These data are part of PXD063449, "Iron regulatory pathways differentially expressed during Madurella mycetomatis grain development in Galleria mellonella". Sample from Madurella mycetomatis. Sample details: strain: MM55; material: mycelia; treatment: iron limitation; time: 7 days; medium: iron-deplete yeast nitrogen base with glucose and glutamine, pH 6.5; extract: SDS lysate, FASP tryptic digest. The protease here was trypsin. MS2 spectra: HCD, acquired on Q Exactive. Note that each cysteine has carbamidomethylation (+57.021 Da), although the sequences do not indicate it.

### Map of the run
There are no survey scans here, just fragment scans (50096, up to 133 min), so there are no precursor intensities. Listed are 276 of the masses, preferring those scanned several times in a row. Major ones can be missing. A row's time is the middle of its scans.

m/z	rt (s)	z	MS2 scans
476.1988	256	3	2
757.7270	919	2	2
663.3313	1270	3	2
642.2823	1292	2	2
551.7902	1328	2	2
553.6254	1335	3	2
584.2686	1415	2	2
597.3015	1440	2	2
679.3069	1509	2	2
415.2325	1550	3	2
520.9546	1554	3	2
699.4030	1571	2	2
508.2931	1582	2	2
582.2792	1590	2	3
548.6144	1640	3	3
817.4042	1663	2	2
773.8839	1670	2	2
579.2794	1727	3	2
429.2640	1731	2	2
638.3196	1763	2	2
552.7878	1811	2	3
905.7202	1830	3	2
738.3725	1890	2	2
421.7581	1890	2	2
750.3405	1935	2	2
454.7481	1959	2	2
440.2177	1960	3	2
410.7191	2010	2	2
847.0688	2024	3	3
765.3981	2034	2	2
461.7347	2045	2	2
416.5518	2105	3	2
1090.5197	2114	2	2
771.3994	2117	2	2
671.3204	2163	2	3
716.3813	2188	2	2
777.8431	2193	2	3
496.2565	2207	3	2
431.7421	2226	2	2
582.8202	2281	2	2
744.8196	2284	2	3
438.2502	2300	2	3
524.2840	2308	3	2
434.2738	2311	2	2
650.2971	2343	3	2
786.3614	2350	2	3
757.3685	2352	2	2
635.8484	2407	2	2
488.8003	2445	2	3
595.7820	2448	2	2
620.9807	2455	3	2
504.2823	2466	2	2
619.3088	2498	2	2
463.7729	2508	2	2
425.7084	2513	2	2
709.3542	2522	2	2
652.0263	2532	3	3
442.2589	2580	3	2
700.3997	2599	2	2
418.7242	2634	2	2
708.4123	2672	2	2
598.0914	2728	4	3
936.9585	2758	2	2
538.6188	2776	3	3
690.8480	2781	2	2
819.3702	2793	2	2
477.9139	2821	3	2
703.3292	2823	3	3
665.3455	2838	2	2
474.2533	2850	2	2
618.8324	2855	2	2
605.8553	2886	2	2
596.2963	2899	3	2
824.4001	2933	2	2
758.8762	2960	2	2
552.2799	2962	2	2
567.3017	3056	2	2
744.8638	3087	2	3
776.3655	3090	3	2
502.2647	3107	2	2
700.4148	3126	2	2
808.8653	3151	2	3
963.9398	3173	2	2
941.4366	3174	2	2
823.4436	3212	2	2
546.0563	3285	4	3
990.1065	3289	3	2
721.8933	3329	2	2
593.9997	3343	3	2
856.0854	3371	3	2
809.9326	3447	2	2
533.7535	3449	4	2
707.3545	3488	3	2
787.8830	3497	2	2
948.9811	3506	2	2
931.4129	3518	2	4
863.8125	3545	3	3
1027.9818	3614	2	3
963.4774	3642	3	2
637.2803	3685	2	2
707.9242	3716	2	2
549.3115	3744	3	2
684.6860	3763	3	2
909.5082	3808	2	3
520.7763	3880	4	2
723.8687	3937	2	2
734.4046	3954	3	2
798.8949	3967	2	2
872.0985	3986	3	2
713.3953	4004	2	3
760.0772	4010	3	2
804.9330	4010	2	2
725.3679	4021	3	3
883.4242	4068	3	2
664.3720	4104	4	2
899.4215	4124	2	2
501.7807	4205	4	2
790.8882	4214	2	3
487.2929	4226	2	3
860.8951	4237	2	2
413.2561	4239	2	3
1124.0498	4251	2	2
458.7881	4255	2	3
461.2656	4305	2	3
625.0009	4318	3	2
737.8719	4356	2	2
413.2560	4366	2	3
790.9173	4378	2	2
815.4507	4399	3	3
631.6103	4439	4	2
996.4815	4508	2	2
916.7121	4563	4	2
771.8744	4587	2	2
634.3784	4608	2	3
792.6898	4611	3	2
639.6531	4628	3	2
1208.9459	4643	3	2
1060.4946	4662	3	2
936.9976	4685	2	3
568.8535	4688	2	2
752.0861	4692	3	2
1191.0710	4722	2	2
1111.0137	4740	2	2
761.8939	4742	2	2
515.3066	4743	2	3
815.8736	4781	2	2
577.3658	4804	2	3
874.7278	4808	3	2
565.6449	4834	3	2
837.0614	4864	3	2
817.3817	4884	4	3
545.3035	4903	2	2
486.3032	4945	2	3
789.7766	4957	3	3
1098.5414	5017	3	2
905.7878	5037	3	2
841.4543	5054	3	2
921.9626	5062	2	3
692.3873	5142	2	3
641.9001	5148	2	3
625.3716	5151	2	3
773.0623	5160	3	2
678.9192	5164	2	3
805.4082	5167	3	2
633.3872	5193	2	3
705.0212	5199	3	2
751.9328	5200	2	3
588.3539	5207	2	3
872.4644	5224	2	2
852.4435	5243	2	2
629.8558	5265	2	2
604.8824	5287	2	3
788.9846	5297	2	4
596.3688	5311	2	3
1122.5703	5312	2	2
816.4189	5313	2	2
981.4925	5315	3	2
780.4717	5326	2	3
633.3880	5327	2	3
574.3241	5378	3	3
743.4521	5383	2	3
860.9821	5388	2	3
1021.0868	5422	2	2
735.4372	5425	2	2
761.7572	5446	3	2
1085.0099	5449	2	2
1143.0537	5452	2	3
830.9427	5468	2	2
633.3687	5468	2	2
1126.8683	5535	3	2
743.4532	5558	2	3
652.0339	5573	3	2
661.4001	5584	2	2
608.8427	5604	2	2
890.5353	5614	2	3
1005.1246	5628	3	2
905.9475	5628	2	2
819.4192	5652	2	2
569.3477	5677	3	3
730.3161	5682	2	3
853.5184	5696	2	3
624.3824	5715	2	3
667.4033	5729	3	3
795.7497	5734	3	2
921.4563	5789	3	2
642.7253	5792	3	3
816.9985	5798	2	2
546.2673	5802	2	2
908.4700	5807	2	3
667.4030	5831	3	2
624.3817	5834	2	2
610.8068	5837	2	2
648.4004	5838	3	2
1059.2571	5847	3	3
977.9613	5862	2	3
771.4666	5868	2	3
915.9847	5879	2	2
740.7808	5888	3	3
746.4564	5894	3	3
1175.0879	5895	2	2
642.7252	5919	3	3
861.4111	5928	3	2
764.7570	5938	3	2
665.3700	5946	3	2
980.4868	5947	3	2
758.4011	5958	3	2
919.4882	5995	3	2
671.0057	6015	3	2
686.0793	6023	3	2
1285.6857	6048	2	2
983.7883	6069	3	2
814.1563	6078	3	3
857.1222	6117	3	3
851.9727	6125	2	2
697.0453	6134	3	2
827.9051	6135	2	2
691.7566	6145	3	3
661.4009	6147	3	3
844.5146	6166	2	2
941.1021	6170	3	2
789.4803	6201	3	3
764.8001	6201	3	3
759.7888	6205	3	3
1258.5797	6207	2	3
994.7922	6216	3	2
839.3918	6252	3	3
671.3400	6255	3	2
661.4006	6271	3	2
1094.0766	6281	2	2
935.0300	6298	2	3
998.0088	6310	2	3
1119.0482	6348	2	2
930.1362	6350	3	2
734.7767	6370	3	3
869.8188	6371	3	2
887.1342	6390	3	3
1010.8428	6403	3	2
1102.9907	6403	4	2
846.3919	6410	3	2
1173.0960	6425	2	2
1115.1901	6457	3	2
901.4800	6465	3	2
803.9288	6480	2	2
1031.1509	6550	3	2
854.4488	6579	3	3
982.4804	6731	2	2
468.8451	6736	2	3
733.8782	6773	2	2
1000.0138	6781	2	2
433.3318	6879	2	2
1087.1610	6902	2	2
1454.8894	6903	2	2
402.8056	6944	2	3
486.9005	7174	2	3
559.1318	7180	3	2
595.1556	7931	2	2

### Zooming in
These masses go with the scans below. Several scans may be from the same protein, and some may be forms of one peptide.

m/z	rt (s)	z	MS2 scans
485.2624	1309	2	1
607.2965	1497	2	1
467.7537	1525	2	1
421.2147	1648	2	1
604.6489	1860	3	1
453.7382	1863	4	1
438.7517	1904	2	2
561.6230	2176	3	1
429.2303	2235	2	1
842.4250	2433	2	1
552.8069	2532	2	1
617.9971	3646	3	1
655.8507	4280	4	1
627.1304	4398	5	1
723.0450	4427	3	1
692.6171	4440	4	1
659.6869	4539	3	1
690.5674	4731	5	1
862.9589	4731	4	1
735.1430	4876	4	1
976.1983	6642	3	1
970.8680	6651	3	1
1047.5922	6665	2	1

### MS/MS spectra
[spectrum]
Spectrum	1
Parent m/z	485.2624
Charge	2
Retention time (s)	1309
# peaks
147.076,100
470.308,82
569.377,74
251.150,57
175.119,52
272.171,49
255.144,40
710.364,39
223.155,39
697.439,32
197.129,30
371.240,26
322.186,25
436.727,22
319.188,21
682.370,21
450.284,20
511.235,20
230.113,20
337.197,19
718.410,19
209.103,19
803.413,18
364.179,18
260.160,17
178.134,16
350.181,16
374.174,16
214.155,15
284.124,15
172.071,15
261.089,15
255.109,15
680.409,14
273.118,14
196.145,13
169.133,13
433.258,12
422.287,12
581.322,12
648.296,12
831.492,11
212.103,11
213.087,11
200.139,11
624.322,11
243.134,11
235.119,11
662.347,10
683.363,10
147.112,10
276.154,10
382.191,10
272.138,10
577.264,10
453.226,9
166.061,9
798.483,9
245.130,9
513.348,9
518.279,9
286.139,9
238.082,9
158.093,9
Ions assigned: y1 at 147.076 | y2 at 260.160 | b2 at 200.139 | b3 at 337.197 | b4 at 450.284 | b5 at 581.322 | b6 at 710.364 | y2-NH3 at 243.134 | b3-H2O at 319.188 | b4-NH3 at 433.258 | a4 at 422.287 | a6 at 682.370
Best hit: KAHLMEIQ
Chance of being right: 99%
Source protein: Large ribosomal subunit protein uL3 (MMYC01_200726, A0A175WGT8)

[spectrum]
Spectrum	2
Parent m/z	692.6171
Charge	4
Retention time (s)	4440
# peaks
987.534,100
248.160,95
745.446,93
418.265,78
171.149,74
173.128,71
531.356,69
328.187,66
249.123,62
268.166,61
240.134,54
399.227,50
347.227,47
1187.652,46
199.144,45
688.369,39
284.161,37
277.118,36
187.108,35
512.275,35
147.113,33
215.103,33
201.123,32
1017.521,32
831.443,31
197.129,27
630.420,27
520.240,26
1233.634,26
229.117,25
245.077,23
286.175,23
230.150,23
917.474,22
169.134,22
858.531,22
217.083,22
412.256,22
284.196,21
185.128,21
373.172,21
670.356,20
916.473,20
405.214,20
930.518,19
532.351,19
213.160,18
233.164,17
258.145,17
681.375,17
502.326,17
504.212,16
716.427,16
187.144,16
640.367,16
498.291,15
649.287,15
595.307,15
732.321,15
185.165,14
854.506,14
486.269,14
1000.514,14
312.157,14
Ions assigned: y1 at 147.113 | y2 at 248.160 | y3 at 347.227 | y4 at 418.265 | y5 at 531.356 | y6 at 630.420 | y7 at 745.446 | y8 at 858.531 | y11 at 1233.634 | y12++ at 681.375 | b2 at 277.118 | b3 at 405.214 | b6 at 688.369 | b8 at 916.473 | b9 at 1017.521 | b13+++ at 512.275 | y2-H2O at 230.150 | y4-NH3++ at 201.123 | y16-H2O++ at 917.474 | b6-H2O at 670.356 | b9-NH3 at 1000.514 | a2 at 249.123 | int. PV-CO at 169.134 | int. IA at 185.128 | int. VI-CO at 185.165 | int. VS at 187.108 | int. PV at 197.129 | int. VI at 213.160 | int. DV at 215.103 | int. DT at 217.083 | int. ID at 229.117 | int. EK-H2O at 240.134 | int. DE at 245.077 | int. EK at 258.145 | int. PVS at 284.161 | int. VIA at 284.196 | int. IDV at 328.187 | int. EKD at 373.172 | int. KPVS at 412.256 | int. KDEM at 504.212 | int. FEKD at 520.240
Best hit: FEKPVSIDTIFEKDEMIDVIAVTK
Chance of being right: 99%
Source protein: Large ribosomal subunit protein uL3 (MMYC01_200726, A0A175WGT8)

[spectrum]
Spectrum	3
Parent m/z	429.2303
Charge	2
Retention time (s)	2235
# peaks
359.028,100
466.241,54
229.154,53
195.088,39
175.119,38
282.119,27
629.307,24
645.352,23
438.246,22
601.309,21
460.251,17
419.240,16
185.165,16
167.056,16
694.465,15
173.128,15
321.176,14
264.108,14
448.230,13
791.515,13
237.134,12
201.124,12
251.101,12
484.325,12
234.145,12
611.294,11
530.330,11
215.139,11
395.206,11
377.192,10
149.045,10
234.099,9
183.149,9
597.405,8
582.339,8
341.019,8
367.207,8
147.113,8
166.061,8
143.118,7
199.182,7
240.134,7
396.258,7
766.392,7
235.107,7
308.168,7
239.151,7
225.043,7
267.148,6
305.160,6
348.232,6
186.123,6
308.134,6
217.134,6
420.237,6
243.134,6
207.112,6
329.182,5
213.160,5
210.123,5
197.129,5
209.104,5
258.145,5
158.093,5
Ions assigned: y2 at 229.154 | b2 at 195.088 | b3 at 282.119 | b4 at 395.206 | b5 at 466.241 | b6 at 629.307 | y6-H2O at 645.352 | b3-H2O at 264.108 | b4-H2O at 377.192 | b5-H2O at 448.230 | b6-H2O at 611.294 | a4 at 367.207 | a5 at 438.246 | a6 at 601.309 | int. GSL-H2O at 240.134 | int. GSL at 258.145 | int. GSLA at 329.182
Best hit: HGSLAYLP
Chance of being right: 98%
Source protein: Large ribosomal subunit protein uL3 (MMYC01_200726, A0A175WGT8)

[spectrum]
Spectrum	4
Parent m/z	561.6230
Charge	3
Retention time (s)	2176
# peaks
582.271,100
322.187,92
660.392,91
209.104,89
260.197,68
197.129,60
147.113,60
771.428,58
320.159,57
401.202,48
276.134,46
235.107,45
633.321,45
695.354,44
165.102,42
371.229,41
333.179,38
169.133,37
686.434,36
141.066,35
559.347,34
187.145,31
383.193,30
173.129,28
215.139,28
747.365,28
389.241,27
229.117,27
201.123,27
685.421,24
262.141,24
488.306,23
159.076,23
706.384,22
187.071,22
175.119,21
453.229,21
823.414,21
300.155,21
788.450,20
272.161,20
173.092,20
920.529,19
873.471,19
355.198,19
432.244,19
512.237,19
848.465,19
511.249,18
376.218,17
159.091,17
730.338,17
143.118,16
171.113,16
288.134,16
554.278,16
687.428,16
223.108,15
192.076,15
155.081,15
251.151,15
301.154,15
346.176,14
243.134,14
Ions assigned: y1 at 147.113 | y2 at 262.141 | y3 at 333.179 | y4 at 432.244 | y7 at 633.321 | y8 at 747.365 | b2 at 209.104 | b3 at 322.187 | b4 at 453.229 | b5 at 582.271 | b6 at 695.354 | b7 at 823.414 | y8-NH3 at 730.338 | a5 at 554.278 | int. GGSV at 301.154
Best hit: AHLMEIQINGGSVADK
Chance of being right: 99%
Source protein: Large ribosomal subunit protein uL3 (MMYC01_200726, A0A175WGT8)

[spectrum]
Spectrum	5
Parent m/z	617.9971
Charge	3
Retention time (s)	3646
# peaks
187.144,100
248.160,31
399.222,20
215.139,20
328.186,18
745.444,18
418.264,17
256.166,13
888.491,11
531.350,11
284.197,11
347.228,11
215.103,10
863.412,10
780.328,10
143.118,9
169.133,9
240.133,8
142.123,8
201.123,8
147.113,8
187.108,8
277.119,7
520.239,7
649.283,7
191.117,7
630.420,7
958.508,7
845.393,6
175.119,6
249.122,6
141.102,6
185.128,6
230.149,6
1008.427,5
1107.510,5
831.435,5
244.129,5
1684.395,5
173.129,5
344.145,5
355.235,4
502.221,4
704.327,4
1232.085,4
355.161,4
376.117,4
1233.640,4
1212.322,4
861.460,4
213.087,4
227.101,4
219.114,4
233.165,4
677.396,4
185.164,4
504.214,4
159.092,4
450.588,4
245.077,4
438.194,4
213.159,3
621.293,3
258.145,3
Compared with scan 2, this peptide measures about 915.47 Da lighter. Recurring here: that scan's y1, y2, y3, y4, y5, y6, y7 and y11.
Ions assigned: y1 at 147.113 | y2 at 248.160 | y3 at 347.228 | y4 at 418.264 | y5 at 531.350 | y6 at 630.420 | y7 at 745.444 | y11 at 1233.640 | b2 at 215.139 | b7 at 863.412 | y2-H2O at 230.149 | y4-NH3++ at 201.123 | a2 at 187.144 | int. IA at 185.128 | int. VI-CO at 185.164 | int. DV-CO at 187.108 | int. VI at 213.159 | int. DV at 215.103 | int. EK-H2O at 240.133 | int. KD at 244.129 | int. DE at 245.077 | int. FE-CO at 249.122 | int. EK at 258.145 | int. FE at 277.119 | int. VIA at 284.197 | int. IDV at 328.186 | int. DEM at 376.117 | int. DVIA at 399.222 | int. KDEM at 504.214 | int. FEKD at 520.239
Best hit: TIFEKDEMIDVIAVTK
Chance of being right: 99%
Source protein: Large ribosomal subunit protein uL3 (MMYC01_200726, A0A175WGT8)

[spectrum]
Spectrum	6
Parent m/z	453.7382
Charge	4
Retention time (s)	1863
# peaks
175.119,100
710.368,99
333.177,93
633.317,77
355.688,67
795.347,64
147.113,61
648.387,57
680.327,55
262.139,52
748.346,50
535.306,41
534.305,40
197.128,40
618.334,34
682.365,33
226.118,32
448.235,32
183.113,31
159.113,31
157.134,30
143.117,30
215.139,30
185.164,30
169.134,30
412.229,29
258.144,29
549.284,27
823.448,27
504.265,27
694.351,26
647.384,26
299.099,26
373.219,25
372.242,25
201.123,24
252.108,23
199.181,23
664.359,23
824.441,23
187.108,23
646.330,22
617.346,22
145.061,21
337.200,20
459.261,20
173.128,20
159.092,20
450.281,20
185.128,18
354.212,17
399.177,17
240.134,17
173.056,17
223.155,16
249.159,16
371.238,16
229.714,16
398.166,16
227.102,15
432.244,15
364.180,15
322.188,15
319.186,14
Against scan 4, this peptide measures about 129.08 Da heavier. The peaks in common include scan 4's y1, y2, y3, y4 and y7.
Ions assigned: y1 at 147.113 | y2 at 262.139 | y3 at 333.177 | y4 at 432.244 | y7 at 633.317 | y8 at 748.346 | b3 at 337.200 | b4 at 450.281 | b6 at 710.368 | b6++ at 355.688 | b7 at 823.448 | b7++ at 412.229 | b2-NH3 at 183.113 | b3-H2O at 319.186 | a6 at 682.365 | int. SVA-H2O at 240.134 | int. SVA at 258.144 | int. AHL at 322.188
Best hit: KAHLMEIQIN[Deamidated]GGSVADK
Chance of being right: 90%
Source protein: Large ribosomal subunit protein uL3 (MMYC01_200726, A0A175WGT8)

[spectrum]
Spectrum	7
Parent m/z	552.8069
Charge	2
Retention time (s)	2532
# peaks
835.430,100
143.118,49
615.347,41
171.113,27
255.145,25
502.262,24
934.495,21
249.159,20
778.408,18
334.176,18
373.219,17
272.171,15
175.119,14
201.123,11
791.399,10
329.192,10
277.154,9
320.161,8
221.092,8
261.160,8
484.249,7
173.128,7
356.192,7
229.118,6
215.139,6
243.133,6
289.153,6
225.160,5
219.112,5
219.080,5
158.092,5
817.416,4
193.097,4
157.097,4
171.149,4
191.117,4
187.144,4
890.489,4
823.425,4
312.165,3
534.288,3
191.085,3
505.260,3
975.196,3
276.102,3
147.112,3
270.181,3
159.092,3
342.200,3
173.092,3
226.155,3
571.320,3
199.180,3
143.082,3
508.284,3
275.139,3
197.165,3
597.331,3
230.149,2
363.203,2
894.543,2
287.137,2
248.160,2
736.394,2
Ions assigned: y1 at 175.119 | y2 at 272.171 | y3 at 373.219 | y4 at 502.262 | y5 at 615.347 | y6 at 778.408 | y7 at 835.430 | y8 at 934.495 | b2 at 171.113 | b3 at 270.181 | y1-NH3 at 158.092 | y2-NH3 at 255.145 | y3-NH3 at 356.192 | y4-H2O at 484.249 | y5-H2O at 597.331 | y7-H2O at 817.416 | a2 at 143.118 | int. VG at 157.097 | int. GY-CO at 193.097 | int. IE-CO at 215.139 | int. GY at 221.092 | int. IE at 243.133 | int. YI-CO at 249.159 | int. YI at 277.154 | int. VGY at 320.161 | int. GYI at 334.176
Best hit: GLVGYIETPR
Chance of being right: 99%
Source protein: Large ribosomal subunit protein uL3 (MMYC01_200726, A0A175WGT8)

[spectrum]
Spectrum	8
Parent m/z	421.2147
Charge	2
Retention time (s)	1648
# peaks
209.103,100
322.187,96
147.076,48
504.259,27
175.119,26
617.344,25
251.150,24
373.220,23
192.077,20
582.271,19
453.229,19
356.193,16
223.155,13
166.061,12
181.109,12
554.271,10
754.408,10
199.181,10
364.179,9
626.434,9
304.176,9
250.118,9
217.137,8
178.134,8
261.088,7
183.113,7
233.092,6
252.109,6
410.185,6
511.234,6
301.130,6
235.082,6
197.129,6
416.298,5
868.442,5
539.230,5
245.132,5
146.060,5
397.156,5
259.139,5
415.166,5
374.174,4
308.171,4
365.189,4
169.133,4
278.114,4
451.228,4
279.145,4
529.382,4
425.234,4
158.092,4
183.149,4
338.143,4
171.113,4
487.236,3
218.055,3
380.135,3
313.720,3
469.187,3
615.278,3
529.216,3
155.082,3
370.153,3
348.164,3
Relative to scan 1, the neutral mass is about 128.10 Da lighter. The peaks in common include scan 1's y1. Shifted by that mass: scan 1's b3 to 209.103 (b2 here), b4 to 322.187 (b3 here), b5 to 453.229 (b4 here), b6 to 582.271 (b5 here).
Ions assigned: y1 at 147.076 | b2 at 209.103 | b3 at 322.187 | b4 at 453.229 | b5 at 582.271 | b3-H2O at 304.176 | a2 at 181.109 | a4 at 425.234 | int. LM-CO at 217.137 | int. HL-CO at 223.155 | int. LM at 245.132 | int. HL at 251.150 | int. ME at 261.088 | int. LME at 374.174 | int. HLME at 511.234
Best hit: AHLMEIQ
Chance of being right: 95%
Source protein: Large ribosomal subunit protein uL3 (MMYC01_200726, A0A175WGT8)

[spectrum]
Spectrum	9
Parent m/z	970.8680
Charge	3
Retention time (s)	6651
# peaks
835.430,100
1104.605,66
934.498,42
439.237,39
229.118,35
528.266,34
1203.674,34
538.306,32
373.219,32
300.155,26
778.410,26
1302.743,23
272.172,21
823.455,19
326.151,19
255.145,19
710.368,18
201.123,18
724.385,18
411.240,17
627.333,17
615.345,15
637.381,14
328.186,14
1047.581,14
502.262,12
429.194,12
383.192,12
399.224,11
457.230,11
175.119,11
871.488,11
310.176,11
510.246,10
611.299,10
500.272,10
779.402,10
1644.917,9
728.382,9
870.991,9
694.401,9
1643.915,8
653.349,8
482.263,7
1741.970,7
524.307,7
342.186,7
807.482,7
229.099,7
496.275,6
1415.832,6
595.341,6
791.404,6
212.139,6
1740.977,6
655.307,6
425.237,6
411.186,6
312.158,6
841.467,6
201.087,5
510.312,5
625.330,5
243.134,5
Relative to scan 7, the neutral mass is about 1805.98 Da heavier. The peaks in common include that scan's y1, y2, y3, y4, y5, y6, y7 and y8.
Ions assigned: y1 at 175.119 | y2 at 272.172 | y3 at 373.219 | y4 at 502.262 | y5 at 615.345 | y6 at 778.410 | y7 at 835.430 | y8 at 934.498 | y9 at 1047.581 | y10 at 1104.605 | y11 at 1203.674 | y12 at 1302.743 | y13 at 1415.832 | y15 at 1643.915 | y16 at 1740.977 | y16++ at 870.991 | b2 at 229.118 | b3 at 328.186 | b4 at 457.230 | b5 at 528.266 | b6 at 627.333 | b7 at 728.382 | b8 at 841.467 | y2-NH3 at 255.145 | b3-H2O at 310.176 | b7-H2O at 710.368 | b8-H2O at 823.455 | a2 at 201.123 | a5 at 500.272 | int. EA at 201.087 | int. PM at 229.099 | int. IE at 243.134 | int. VEA at 300.155 | int. PPM at 326.151 | int. PMI at 342.186 | int. VVEA at 399.224 | int. DTPP at 411.186 | int. PPMI at 439.237 | int. PPMIV at 538.306 | y16++ isotope at 871.488 | y15 isotope at 1644.917 | y16 isotope at 1741.970
Best hit: EVVEAVTIIDTPPMIVVGLVGYIETPR
Chance of being right: 99%
Source protein: Large ribosomal subunit protein uL3 (MMYC01_200726, A0A175WGT8)

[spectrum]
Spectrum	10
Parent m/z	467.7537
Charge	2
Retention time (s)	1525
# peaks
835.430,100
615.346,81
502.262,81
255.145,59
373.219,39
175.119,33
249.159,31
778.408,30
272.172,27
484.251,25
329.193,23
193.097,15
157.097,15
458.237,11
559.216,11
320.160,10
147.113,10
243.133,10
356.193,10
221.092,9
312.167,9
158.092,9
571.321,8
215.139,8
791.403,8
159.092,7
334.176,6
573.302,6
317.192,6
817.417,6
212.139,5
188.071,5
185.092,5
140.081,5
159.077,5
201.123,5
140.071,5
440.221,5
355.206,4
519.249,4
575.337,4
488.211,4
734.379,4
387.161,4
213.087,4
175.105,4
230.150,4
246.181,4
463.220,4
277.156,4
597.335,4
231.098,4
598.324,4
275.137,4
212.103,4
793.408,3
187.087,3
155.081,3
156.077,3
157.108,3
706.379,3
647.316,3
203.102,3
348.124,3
Relative to scan 7, this peptide measures about 170.11 Da lighter. Shared peaks include scan 7's y1, y2, y3, y4, y5, y6 and y7.
Ions assigned: y1 at 175.119 | y2 at 272.172 | y3 at 373.219 | y4 at 502.262 | y5 at 615.346 | y6 at 778.408 | y7 at 835.430 | b2 at 157.097 | b3 at 320.160 | y1-H2O at 157.108 | y1-NH3 at 158.092 | y2-NH3 at 255.145 | y3-H2O at 355.206 | y3-NH3 at 356.193 | y4-H2O at 484.251 | y5-H2O at 597.335 | y5-NH3 at 598.324 | y7-H2O at 817.417 | int. GY-CO at 193.097 | int. ET-CO at 203.102 | int. ET-H2O at 213.087 | int. IE-CO at 215.139 | int. GY at 221.092 | int. ET at 231.098 | int. IE at 243.133 | int. YI-CO at 249.159 | int. YI at 277.156 | int. GYI at 334.176 | int. GYIE at 463.220
Best hit: VGYIETPR
Chance of being right: 99%
Source protein: Large ribosomal subunit protein uL3 (MMYC01_200726, A0A175WGT8)

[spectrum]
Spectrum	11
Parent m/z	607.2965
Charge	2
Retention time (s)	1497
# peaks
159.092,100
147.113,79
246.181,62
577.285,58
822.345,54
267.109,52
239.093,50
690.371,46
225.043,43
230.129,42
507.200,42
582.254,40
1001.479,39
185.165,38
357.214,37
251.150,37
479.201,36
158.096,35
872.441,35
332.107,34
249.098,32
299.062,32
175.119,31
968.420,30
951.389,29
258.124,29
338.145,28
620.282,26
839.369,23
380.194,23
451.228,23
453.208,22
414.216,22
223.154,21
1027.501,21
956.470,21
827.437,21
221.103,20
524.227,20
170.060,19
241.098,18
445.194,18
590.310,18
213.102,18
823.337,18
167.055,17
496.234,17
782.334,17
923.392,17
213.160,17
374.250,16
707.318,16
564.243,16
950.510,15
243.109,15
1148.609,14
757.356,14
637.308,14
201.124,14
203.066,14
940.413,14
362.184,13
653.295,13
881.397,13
Ions assigned: y1 at 147.113 | y2 at 246.181 | y5 at 577.285 | y6 at 690.371 | y7 at 827.437 | y7++ at 414.216 | y8 at 956.470 | y9 at 1027.501 | b2 at 258.124 | b4 at 524.227 | b5 at 637.308 | b7 at 839.369 | b8 at 968.420 | y3-H2O at 357.214 | a2 at 230.129 | a4 at 496.234 | a8 at 940.413 | int. SDE at 332.107 | int. AEH at 338.145 | int. EHL-H2O at 362.184 | int. EHL at 380.194 | int. LSDE at 445.194 | int. AEHL at 451.228 | int. HLSD at 453.208 | imm(W) at 159.092
Best hit: WAEHLSDEVK
Chance of being right: 99%
Source protein: Large ribosomal subunit protein uL3 (MMYC01_200726, A0A175WGT8)

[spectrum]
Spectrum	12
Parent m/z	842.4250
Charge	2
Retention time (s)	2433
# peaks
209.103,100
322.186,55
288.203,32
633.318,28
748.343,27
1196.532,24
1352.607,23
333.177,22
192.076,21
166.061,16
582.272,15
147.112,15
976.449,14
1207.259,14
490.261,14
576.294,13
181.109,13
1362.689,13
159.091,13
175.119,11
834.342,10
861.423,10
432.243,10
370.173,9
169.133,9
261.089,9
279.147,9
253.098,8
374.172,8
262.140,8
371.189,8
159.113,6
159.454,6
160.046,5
Relative to scan 4, this peptide measures about 0.99 Da heavier. The peaks in common include that scan's b2, b3, b5, y1, y2, y3, y4 and y7. Moved by the same mass: that scan's y8 to 748.343.
Ions assigned: y1 at 147.112 | y2 at 262.140 | y3 at 333.177 | y4 at 432.243 | y6 at 576.294 | y7 at 633.318 | y8 at 748.343 | y9 at 861.423 | b2 at 209.103 | b3 at 322.186 | b5 at 582.272 | a2 at 181.109 | int. ME at 261.089 | int. EIQ at 371.189 | int. LME at 374.172
Best hit: AHLMEIQIN[Deamidated]GGSVADK
Chance of being right: 90%
Source protein: Large ribosomal subunit protein uL3 (MMYC01_200726, A0A175WGT8)

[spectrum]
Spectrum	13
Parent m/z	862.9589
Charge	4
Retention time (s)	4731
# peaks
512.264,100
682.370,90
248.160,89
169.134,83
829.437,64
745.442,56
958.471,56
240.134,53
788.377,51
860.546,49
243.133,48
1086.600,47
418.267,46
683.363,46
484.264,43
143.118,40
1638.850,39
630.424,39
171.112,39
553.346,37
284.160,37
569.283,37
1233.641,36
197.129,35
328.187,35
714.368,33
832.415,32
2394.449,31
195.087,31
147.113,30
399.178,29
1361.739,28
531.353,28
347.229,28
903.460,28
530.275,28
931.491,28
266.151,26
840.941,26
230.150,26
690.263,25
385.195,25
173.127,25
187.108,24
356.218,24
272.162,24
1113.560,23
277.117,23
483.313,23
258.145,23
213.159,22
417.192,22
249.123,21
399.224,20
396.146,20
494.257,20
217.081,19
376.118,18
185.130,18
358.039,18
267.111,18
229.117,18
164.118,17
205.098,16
Relative to scan 2, the neutral mass is about 681.37 Da heavier. Recurring here: scan 2's y1, y2, y3, y4, y5, y6, y7 and y11. Moved by the same mass: that scan's b2 to 958.471 (b9 here).
Ions assigned: y1 at 147.113 | y2 at 248.160 | y3 at 347.229 | y4 at 418.267 | y5 at 531.353 | y6 at 630.424 | y7 at 745.442 | y11 at 1233.641 | y12 at 1361.739 | b2 at 171.112 | b5 at 512.264 | b6 at 569.283 | b7 at 682.370 | b8 at 829.437 | b9 at 958.471 | y2-H2O at 230.150 | b5-H2O at 494.257 | b16-H2O++ at 840.941 | a2 at 143.118 | a5 at 484.264 | int. PVS-H2O at 266.151 | int. AVT at 272.162 | int. PVS at 284.160 | int. IDV at 328.187 | int. DEM at 376.118 | int. FGHG at 399.178 | int. DVIA at 399.224
Best hit: VAFGHGLFEKPVSIDTIFEKDEMIDVIAVTK
Chance of being right: 99%
Source protein: Large ribosomal subunit protein uL3 (MMYC01_200726, A0A175WGT8)

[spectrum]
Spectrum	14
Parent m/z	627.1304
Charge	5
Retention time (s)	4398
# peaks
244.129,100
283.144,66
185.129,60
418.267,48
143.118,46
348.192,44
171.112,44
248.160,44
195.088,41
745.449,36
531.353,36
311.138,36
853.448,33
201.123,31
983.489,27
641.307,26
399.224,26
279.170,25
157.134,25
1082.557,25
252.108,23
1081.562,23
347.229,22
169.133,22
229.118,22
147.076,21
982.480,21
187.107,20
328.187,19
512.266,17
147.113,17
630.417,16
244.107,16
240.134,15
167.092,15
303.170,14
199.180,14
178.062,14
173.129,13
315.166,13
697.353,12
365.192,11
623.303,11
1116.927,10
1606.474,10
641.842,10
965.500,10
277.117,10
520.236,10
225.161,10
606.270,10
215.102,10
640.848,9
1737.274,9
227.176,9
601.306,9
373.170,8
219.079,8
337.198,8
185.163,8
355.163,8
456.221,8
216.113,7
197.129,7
Against scan 13, this peptide measures about 317.19 Da lighter. Recurring here: that scan's y1, y2, y3, y4, y5, y6 and y7.
Ions assigned: y1 at 147.113 | y2 at 248.160 | y3 at 347.229 | y4 at 418.267 | y5 at 531.353 | y6 at 630.417 | y7 at 745.449 | b2 at 195.088 | b3 at 252.108 | b4 at 365.192 | b5 at 512.266 | b6 at 641.307 | y4-NH3++ at 201.123 | b6-H2O at 623.303 | a2 at 167.092 | a4 at 337.198 | int. IDV at 328.187 | int. EKD-H2O at 355.163 | int. EKD at 373.170 | int. DVIA at 399.224
Best hit: GHGLFEKPVSIDTIFEKDEMIDVIAVTK
Chance of being right: 90%
Source protein: Large ribosomal subunit protein uL3 (MMYC01_200726, A0A175WGT8)

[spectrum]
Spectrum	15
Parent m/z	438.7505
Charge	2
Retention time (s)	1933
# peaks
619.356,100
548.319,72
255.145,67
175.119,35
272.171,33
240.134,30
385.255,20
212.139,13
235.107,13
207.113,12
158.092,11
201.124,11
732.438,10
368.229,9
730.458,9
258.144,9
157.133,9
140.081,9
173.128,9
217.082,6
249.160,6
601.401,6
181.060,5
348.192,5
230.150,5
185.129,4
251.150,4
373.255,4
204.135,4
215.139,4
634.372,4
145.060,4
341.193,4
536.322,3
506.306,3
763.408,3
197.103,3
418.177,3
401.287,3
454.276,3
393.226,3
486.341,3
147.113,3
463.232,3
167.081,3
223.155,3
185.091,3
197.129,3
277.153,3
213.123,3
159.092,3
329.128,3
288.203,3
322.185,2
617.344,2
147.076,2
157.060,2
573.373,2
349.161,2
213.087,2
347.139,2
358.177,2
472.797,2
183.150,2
Ions assigned: y1 at 175.119 | y2 at 272.171 | y3 at 385.255 | y4 at 548.319 | y5 at 619.356 | y6 at 732.438 | b2 at 145.060 | b3 at 258.144 | y1-NH3 at 158.092 | y2-NH3 at 255.145 | y3-NH3 at 368.229 | b3-H2O at 240.134 | a3 at 230.150 | int. LA-CO at 157.133 | int. SL-CO at 173.128 | int. LA at 185.129 | int. SL at 201.124 | int. AY-CO at 207.113 | int. AY at 235.107 | int. YL-CO at 249.160 | int. YL at 277.153 | int. LAY at 348.192
Best hit: GSLAYLPR
Chance of being right: 99%
Source protein: Large ribosomal subunit protein uL3 (MMYC01_200726, A0A175WGT8)

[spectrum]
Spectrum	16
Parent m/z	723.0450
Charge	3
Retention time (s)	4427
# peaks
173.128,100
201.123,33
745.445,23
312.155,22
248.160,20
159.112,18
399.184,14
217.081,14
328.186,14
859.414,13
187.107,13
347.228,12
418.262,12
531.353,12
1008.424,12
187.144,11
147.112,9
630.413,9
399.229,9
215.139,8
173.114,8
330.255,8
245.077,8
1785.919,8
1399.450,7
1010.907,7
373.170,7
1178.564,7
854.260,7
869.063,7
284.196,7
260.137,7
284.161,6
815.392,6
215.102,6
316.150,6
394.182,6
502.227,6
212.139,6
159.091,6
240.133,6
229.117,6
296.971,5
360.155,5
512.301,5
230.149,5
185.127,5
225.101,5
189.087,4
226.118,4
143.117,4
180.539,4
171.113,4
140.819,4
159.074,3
Relative to scan 5, this peptide measures about 315.14 Da heavier. Shared peaks include that scan's y1, y2, y3, y4, y5, y6 and y7. Shifted by that mass: scan 5's b7 to 1178.564 (b10 here).
Ions assigned: y1 at 147.112 | y2 at 248.160 | y3 at 347.228 | y4 at 418.262 | y5 at 531.353 | y6 at 630.413 | y7 at 745.445 | b2 at 201.123 | b3 at 316.150 | b10 at 1178.564 | y2-H2O at 230.149 | b4-H2O at 399.184 | a2 at 173.128 | int. AV-CO at 143.117 | int. AV at 171.113 | int. IA at 185.127 | int. DV-CO at 187.107 | int. TI-CO at 187.144 | int. DT-CO at 189.087 | int. DV at 215.102 | int. TI at 215.139 | int. DT at 217.081 | int. ID at 229.117 | int. DE at 245.077 | int. VIA at 284.196 | int. IDV at 328.186 | int. MID at 360.155 | int. EKD at 373.170
Best hit: SIDTIFEKDEMIDVIAVTK
Chance of being right: 99%
Source protein: Large ribosomal subunit protein uL3 (MMYC01_200726, A0A175WGT8)

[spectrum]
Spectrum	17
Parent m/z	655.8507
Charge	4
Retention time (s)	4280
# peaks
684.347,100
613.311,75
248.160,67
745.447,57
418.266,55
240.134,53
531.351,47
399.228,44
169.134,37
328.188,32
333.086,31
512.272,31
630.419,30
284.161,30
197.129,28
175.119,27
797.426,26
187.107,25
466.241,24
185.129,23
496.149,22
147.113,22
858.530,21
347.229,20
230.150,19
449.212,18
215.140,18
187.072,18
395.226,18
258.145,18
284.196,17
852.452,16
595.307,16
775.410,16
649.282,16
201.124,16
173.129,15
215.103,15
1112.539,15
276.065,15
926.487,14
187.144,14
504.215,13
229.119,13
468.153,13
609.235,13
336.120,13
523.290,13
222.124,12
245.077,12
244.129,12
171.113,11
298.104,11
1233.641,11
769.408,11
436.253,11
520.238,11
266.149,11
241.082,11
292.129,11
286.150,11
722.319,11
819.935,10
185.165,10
Relative to scan 2, the neutral mass is about 147.07 Da lighter. Shared peaks include that scan's y2, y3, y4, y5, y6, y7, y8 and y11. Moved by the same mass: scan 2's b3 to 258.145 (b2 here), b8 to 769.408 (b7 here).
Ions assigned: y1 at 147.113 | y2 at 248.160 | y3 at 347.229 | y4 at 418.266 | y5 at 531.351 | y6 at 630.419 | y7 at 745.447 | y8 at 858.530 | y11 at 1233.641 | y16++ at 926.487 | b2 at 258.145 | b7 at 769.408 | y4-NH3++ at 201.124 | b2-H2O at 240.134 | b4-H2O at 436.253 | b5-H2O at 523.290 | b8-H2O at 852.452 | a2 at 230.150 | int. PVS-H2O at 266.149 | int. PVS at 284.161 | int. VIA at 284.196 | int. IDV at 328.188 | int. KDEM at 504.215 | int. PVSID at 512.272 | int. FEKD at 520.238
Best hit: EKPVSIDTIFEKDEMIDVIAVTK
Chance of being right: 99%
Source protein: Large ribosomal subunit protein uL3 (MMYC01_200726, A0A175WGT8)

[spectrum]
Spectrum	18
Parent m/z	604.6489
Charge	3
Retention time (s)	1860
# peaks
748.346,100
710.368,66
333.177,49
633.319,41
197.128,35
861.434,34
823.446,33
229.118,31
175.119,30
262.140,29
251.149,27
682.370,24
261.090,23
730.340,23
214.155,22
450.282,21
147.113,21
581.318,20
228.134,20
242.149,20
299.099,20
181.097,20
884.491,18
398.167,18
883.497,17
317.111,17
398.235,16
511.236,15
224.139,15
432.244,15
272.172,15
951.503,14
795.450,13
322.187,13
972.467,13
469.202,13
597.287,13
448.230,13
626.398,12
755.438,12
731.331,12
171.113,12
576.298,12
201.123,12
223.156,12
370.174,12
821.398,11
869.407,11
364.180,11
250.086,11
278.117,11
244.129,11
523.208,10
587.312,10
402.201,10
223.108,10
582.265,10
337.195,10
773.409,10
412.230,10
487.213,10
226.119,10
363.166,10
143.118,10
Same neutral mass as scan 6, in a different charge state and at about the same time. The peaks in common include scan 6's b7, b7++, y1, y2, y3, y4, y7 and y8.
Ions assigned: y1 at 147.113 | y2 at 262.140 | y3 at 333.177 | y4 at 432.244 | y6 at 576.298 | y7 at 633.319 | y8 at 748.346 | y9 at 861.434 | b3 at 337.195 | b4 at 450.282 | b5 at 581.318 | b6 at 710.368 | b7 at 823.446 | b7++ at 412.230 | b8 at 951.503 | y2-H2O at 244.129 | y8-H2O at 730.340 | y8-NH3 at 731.331 | y10-NH3 at 972.467 | a6 at 682.370 | a7 at 795.450 | int. VA-CO at 143.118 | int. VA at 171.113 | int. IN[Deamidated]-CO at 201.123 | int. IQ-CO at 214.155 | int. HL-CO at 223.156 | int. IN[Deamidated] at 229.118 | int. IQ at 242.149 | int. HL at 251.149 | int. ME at 261.090 | int. N[Deamidated]GGS at 317.111 | int. AHL at 322.187 | int. HLME at 511.236
Best hit: KAHLMEIQIN[Deamidated]GGSVADK
Chance of being right: 90%
Source protein: Large ribosomal subunit protein uL3 (MMYC01_200726, A0A175WGT8)

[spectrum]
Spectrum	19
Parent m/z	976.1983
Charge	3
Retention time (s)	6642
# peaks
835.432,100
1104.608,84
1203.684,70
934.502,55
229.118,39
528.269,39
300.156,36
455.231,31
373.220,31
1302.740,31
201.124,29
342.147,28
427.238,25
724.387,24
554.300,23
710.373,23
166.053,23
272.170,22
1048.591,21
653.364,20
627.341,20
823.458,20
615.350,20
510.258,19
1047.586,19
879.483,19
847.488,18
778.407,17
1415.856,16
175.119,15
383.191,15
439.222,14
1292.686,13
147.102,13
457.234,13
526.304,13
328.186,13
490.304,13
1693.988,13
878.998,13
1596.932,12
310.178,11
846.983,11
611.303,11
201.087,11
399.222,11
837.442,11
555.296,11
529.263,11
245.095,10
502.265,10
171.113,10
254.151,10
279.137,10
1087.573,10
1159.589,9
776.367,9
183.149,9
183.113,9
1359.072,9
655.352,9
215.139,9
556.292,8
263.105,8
Against scan 9, this peptide measures about 15.99 Da heavier. Recurring here: that scan's y5, y6, y7, y8, y9, y10, y11 and y12. Shifted by that mass, divided by the ion's charge: scan 9's y16++ to 878.998.
Ions assigned: y1 at 175.119 | y2 at 272.170 | y3 at 373.220 | y4 at 502.265 | y5 at 615.350 | y6 at 778.407 | y7 at 835.432 | y8 at 934.502 | y9 at 1047.586 | y10 at 1104.608 | y11 at 1203.684 | y12 at 1302.740 | y16++ at 878.998 | b2 at 229.118 | b3 at 328.186 | b4 at 457.234 | b5 at 528.269 | b6 at 627.341 | y10-NH3 at 1087.573 | b3-H2O at 310.178 | b4-H2O at 439.222 | b5-H2O at 510.258 | b7-H2O at 710.373 | b8-H2O at 823.458 | a2 at 201.124 | int. AV at 171.113 | int. EA at 201.087 | int. TI at 215.139 | int. PM[Oxidation] at 245.095 | int. VEA at 300.156 | int. PPM[Oxidation] at 342.147 | int. VVEA at 399.222 | int. PPM[Oxidation]I at 455.231 | int. PPM[Oxidation]IV at 554.300 | y9 isotope at 1048.591
Best hit: EVVEAVTIIDTPPM[Oxidation]IVVGLVGYIETPR
Chance of being right: 98%
Source protein: Large ribosomal subunit protein uL3 (MMYC01_200726, A0A175WGT8)

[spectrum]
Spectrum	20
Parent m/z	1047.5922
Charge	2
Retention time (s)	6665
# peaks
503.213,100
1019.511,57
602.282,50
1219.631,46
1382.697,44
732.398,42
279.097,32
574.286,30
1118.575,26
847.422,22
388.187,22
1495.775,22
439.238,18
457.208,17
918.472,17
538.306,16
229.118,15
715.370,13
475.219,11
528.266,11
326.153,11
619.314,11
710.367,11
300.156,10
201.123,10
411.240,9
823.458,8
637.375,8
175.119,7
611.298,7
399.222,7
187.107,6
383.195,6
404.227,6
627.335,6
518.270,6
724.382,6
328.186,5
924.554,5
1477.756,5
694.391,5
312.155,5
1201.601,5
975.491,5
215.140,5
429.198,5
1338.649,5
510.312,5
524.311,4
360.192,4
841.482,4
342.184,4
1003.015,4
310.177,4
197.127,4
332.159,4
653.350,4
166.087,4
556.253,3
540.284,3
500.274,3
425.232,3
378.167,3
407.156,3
Compared with scan 9, the neutral mass is about 816.41 Da lighter. The peaks in common include scan 9's b2, b3, b5 and b6. Moved by the same mass: scan 9's y16 to 924.554 (y9 here).
Ions assigned: y9 at 924.554 | b2 at 229.118 | b3 at 328.186 | b5 at 528.266 | b6 at 627.335 | b14 at 1495.775 | b3-H2O at 310.177 | b7-H2O at 710.367 | b8-H2O at 823.458 | b14-H2O at 1477.756 | a2 at 201.123 | a5 at 500.274
Best hit: EVVEAVTIIDTPPMIVVGLV
Chance of being right: 75%
Other possibilities: something else, probability 25%
Source protein: Large ribosomal subunit protein uL3 (MMYC01_200726, A0A175WGT8), if the peptide is right

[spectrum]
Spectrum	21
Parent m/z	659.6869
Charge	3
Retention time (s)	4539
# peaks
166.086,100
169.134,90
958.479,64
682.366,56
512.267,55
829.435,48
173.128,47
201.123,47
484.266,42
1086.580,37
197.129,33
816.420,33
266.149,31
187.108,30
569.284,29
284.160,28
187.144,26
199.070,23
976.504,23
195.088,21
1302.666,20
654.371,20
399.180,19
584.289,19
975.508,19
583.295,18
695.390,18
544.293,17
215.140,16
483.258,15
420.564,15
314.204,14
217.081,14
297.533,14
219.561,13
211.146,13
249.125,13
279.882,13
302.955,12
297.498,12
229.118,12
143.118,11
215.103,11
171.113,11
Against scan 13, this peptide measures about 1471.77 Da lighter. Recurring here: that scan's b2, b5, b6, b7, b8 and b9.
Ions assigned: y1 at 166.086 | b2 at 171.113 | b5 at 512.267 | b6 at 569.284 | b7 at 682.366 | b8 at 829.435 | b9 at 958.479 | b10 at 1086.580 | a2 at 143.118 | a5 at 484.266 | a7 at 654.371 | int. PVS-H2O at 266.149 | int. PVS at 284.160 | int. FGHG at 399.180
Best hit: VAFGHGLFEKPVSIDTIF
Chance of being right: 90%
Source protein: Large ribosomal subunit protein uL3 (MMYC01_200726, A0A175WGT8)

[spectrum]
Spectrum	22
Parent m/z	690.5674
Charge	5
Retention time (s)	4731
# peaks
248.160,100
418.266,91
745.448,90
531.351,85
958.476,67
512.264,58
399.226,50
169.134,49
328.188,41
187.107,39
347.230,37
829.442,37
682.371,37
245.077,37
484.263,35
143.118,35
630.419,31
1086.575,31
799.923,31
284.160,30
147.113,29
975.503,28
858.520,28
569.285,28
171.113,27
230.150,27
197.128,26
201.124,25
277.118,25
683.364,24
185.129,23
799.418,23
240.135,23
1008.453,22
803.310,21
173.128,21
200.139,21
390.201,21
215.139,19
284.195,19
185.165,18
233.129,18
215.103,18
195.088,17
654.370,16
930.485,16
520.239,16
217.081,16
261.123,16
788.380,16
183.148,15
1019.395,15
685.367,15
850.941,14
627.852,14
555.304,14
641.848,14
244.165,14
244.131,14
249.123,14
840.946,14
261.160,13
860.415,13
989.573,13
The same neutral mass as scan 13, at another charge and at about the same time. Shared peaks include that scan's b9, y1, y2, y3, y4, y5, y6 and y7.
Ions assigned: y1 at 147.113 | y2 at 248.160 | y3 at 347.230 | y4 at 418.266 | y5 at 531.351 | y6 at 630.419 | y7 at 745.448 | y8 at 858.520 | y9 at 989.573 | b2 at 171.113 | b5 at 512.264 | b6 at 569.285 | b7 at 682.371 | b8 at 829.442 | b9 at 958.476 | b10 at 1086.575 | b12++ at 641.848 | b13++ at 685.367 | b15++ at 799.418 | y2-H2O at 230.150 | y4-NH3++ at 201.124 | y17-NH3++ at 975.503 | b16-H2O++ at 840.946 | a2 at 143.118 | a7 at 654.370 | a9 at 930.485 | int. PV-CO at 169.134 | int. IA at 185.129 | int. VS at 187.107 | int. GH at 195.088 | int. PV at 197.128 | int. DV at 215.103 | int. TI at 215.139 | int. DT at 217.081 | int. KD at 244.131 | int. DE at 245.077 | int. FE-CO at 249.123 | int. LF at 261.160 | int. FE at 277.118 | int. PVS at 284.160 | int. VIA at 284.195 | int. IDV at 328.188 | int. LFE at 390.201 | int. DVIA at 399.226 | int. FEKD at 520.239 | b15++ isotope at 799.923
Best hit: VAFGHGLFEKPVSIDTIFEKDEMIDVIAVTK
Chance of being right: 99%
Source protein: Large ribosomal subunit protein uL3 (MMYC01_200726, A0A175WGT8)

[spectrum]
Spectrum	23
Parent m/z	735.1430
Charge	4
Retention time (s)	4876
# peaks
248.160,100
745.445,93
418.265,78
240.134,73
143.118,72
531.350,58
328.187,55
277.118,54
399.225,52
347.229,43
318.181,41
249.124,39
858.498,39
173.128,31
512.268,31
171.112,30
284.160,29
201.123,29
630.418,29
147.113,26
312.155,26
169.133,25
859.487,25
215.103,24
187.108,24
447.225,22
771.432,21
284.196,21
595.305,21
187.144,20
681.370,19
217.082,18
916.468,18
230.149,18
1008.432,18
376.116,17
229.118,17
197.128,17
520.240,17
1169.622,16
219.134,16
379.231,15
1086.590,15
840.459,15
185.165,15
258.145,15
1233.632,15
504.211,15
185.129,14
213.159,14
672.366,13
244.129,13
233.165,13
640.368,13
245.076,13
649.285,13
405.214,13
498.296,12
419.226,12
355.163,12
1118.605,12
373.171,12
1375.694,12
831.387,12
Relative to scan 2, the neutral mass is about 170.10 Da heavier. Recurring here: that scan's y2, y3, y4, y5, y6, y7, y11 and y12++. Shifted by that mass: scan 2's b2 to 447.225 (b4 here), b8 to 1086.590 (b10 here).
Ions assigned: y1 at 147.113 | y2 at 248.160 | y3 at 347.229 | y4 at 418.265 | y5 at 531.350 | y6 at 630.418 | y7 at 745.445 | y10 at 1118.605 | y11 at 1233.632 | y12++ at 681.370 | b2 at 171.112 | b3 at 318.181 | b4 at 447.225 | b6 at 672.366 | b7 at 771.432 | b10 at 1086.590 | y2-H2O at 230.149 | y4-NH3++ at 201.123 | b8-H2O at 840.459 | b11-H2O at 1169.622 | a2 at 143.118 | a4 at 419.226 | int. PV-CO at 169.133 | int. IA at 185.129 | int. VI-CO at 185.165 | int. VS at 187.108 | int. PV at 197.128 | int. VI at 213.159 | int. DV at 215.103 | int. DT at 217.082 | int. ID at 229.118 | int. EK-H2O at 240.134 | int. KD at 244.129 | int. DE at 245.076 | int. FE-CO at 249.124 | int. EK at 258.145 | int. FE at 277.118 | int. PVS at 284.160 | int. VIA at 284.196 | int. IDV at 328.187 | int. EKD-H2O at 355.163 | int. EKD at 373.171 | int. DEM at 376.116 | int. DVIA at 399.225 | int. FEK at 405.214 | int. KDEM at 504.211 | int. PVSID at 512.268 | int. FEKD at 520.240
Best hit: GLFEKPVSIDTIFEKDEMIDVIAVTK
Chance of being right: 99%
Source protein: Large ribosomal subunit protein uL3 (MMYC01_200726, A0A175WGT8)

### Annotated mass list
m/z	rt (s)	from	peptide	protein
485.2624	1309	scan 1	KAHLMEIQ	Large ribosomal subunit protein uL3 (A0A175WGT8)
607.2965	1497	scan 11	WAEHLSDEVK	Large ribosomal subunit protein uL3 (A0A175WGT8)
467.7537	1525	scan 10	VGYIETPR	Large ribosomal subunit protein uL3 (A0A175WGT8)
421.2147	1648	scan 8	AHLMEIQ	Large ribosomal subunit protein uL3 (A0A175WGT8)
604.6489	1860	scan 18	KAHLMEIQIN[Deamidated]GGSVADK	Large ribosomal subunit protein uL3 (A0A175WGT8)
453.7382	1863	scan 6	KAHLMEIQIN[Deamidated]GGSVADK	Large ribosomal subunit protein uL3 (A0A175WGT8)
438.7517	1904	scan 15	GSLAYLPR	Large ribosomal subunit protein uL3 (A0A175WGT8)
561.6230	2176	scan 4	AHLMEIQINGGSVADK	Large ribosomal subunit protein uL3 (A0A175WGT8)
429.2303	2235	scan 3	HGSLAYLP	Large ribosomal subunit protein uL3 (A0A175WGT8)
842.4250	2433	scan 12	AHLMEIQIN[Deamidated]GGSVADK	Large ribosomal subunit protein uL3 (A0A175WGT8)
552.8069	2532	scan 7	GLVGYIETPR	Large ribosomal subunit protein uL3 (A0A175WGT8)
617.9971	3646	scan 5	TIFEKDEMIDVIAVTK	Large ribosomal subunit protein uL3 (A0A175WGT8)
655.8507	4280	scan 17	EKPVSIDTIFEKDEMIDVIAVTK	Large ribosomal subunit protein uL3 (A0A175WGT8)
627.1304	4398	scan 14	GHGLFEKPVSIDTIFEKDEMIDVIAVTK	Large ribosomal subunit protein uL3 (A0A175WGT8)
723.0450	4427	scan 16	SIDTIFEKDEMIDVIAVTK	Large ribosomal subunit protein uL3 (A0A175WGT8)
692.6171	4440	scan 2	FEKPVSIDTIFEKDEMIDVIAVTK	Large ribosomal subunit protein uL3 (A0A175WGT8)
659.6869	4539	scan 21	VAFGHGLFEKPVSIDTIF	Large ribosomal subunit protein uL3 (A0A175WGT8)
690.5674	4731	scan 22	VAFGHGLFEKPVSIDTIFEKDEMIDVIAVTK	Large ribosomal subunit protein uL3 (A0A175WGT8)
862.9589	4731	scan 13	VAFGHGLFEKPVSIDTIFEKDEMIDVIAVTK	Large ribosomal subunit protein uL3 (A0A175WGT8)
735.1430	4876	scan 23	GLFEKPVSIDTIFEKDEMIDVIAVTK	Large ribosomal subunit protein uL3 (A0A175WGT8)
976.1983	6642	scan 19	EVVEAVTIIDTPPM[Oxidation]IVVGLVGYIETPR	Large ribosomal subunit protein uL3 (A0A175WGT8)
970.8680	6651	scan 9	EVVEAVTIIDTPPMIVVGLVGYIETPR	Large ribosomal subunit protein uL3 (A0A175WGT8)
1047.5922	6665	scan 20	EVVEAVTIIDTPPMIVVGLV (uncertain)	Large ribosomal subunit protein uL3 (A0A175WGT8), if the peptide is right

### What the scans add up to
- Scans 1, 2, 3, 4, 5, 6, 7, 8, 9, 10, 11, 12, 13, 14, 15, 16, 17, 18, 19, 21, 22 and 23: 18 peptides of Large ribosomal subunit protein uL3 (MMYC01_200726, A0A175WGT8). These scans cover residues 11-19, 71-97, 106-115 and 176-223 of its 392 residues. Scan 20 may belong here too.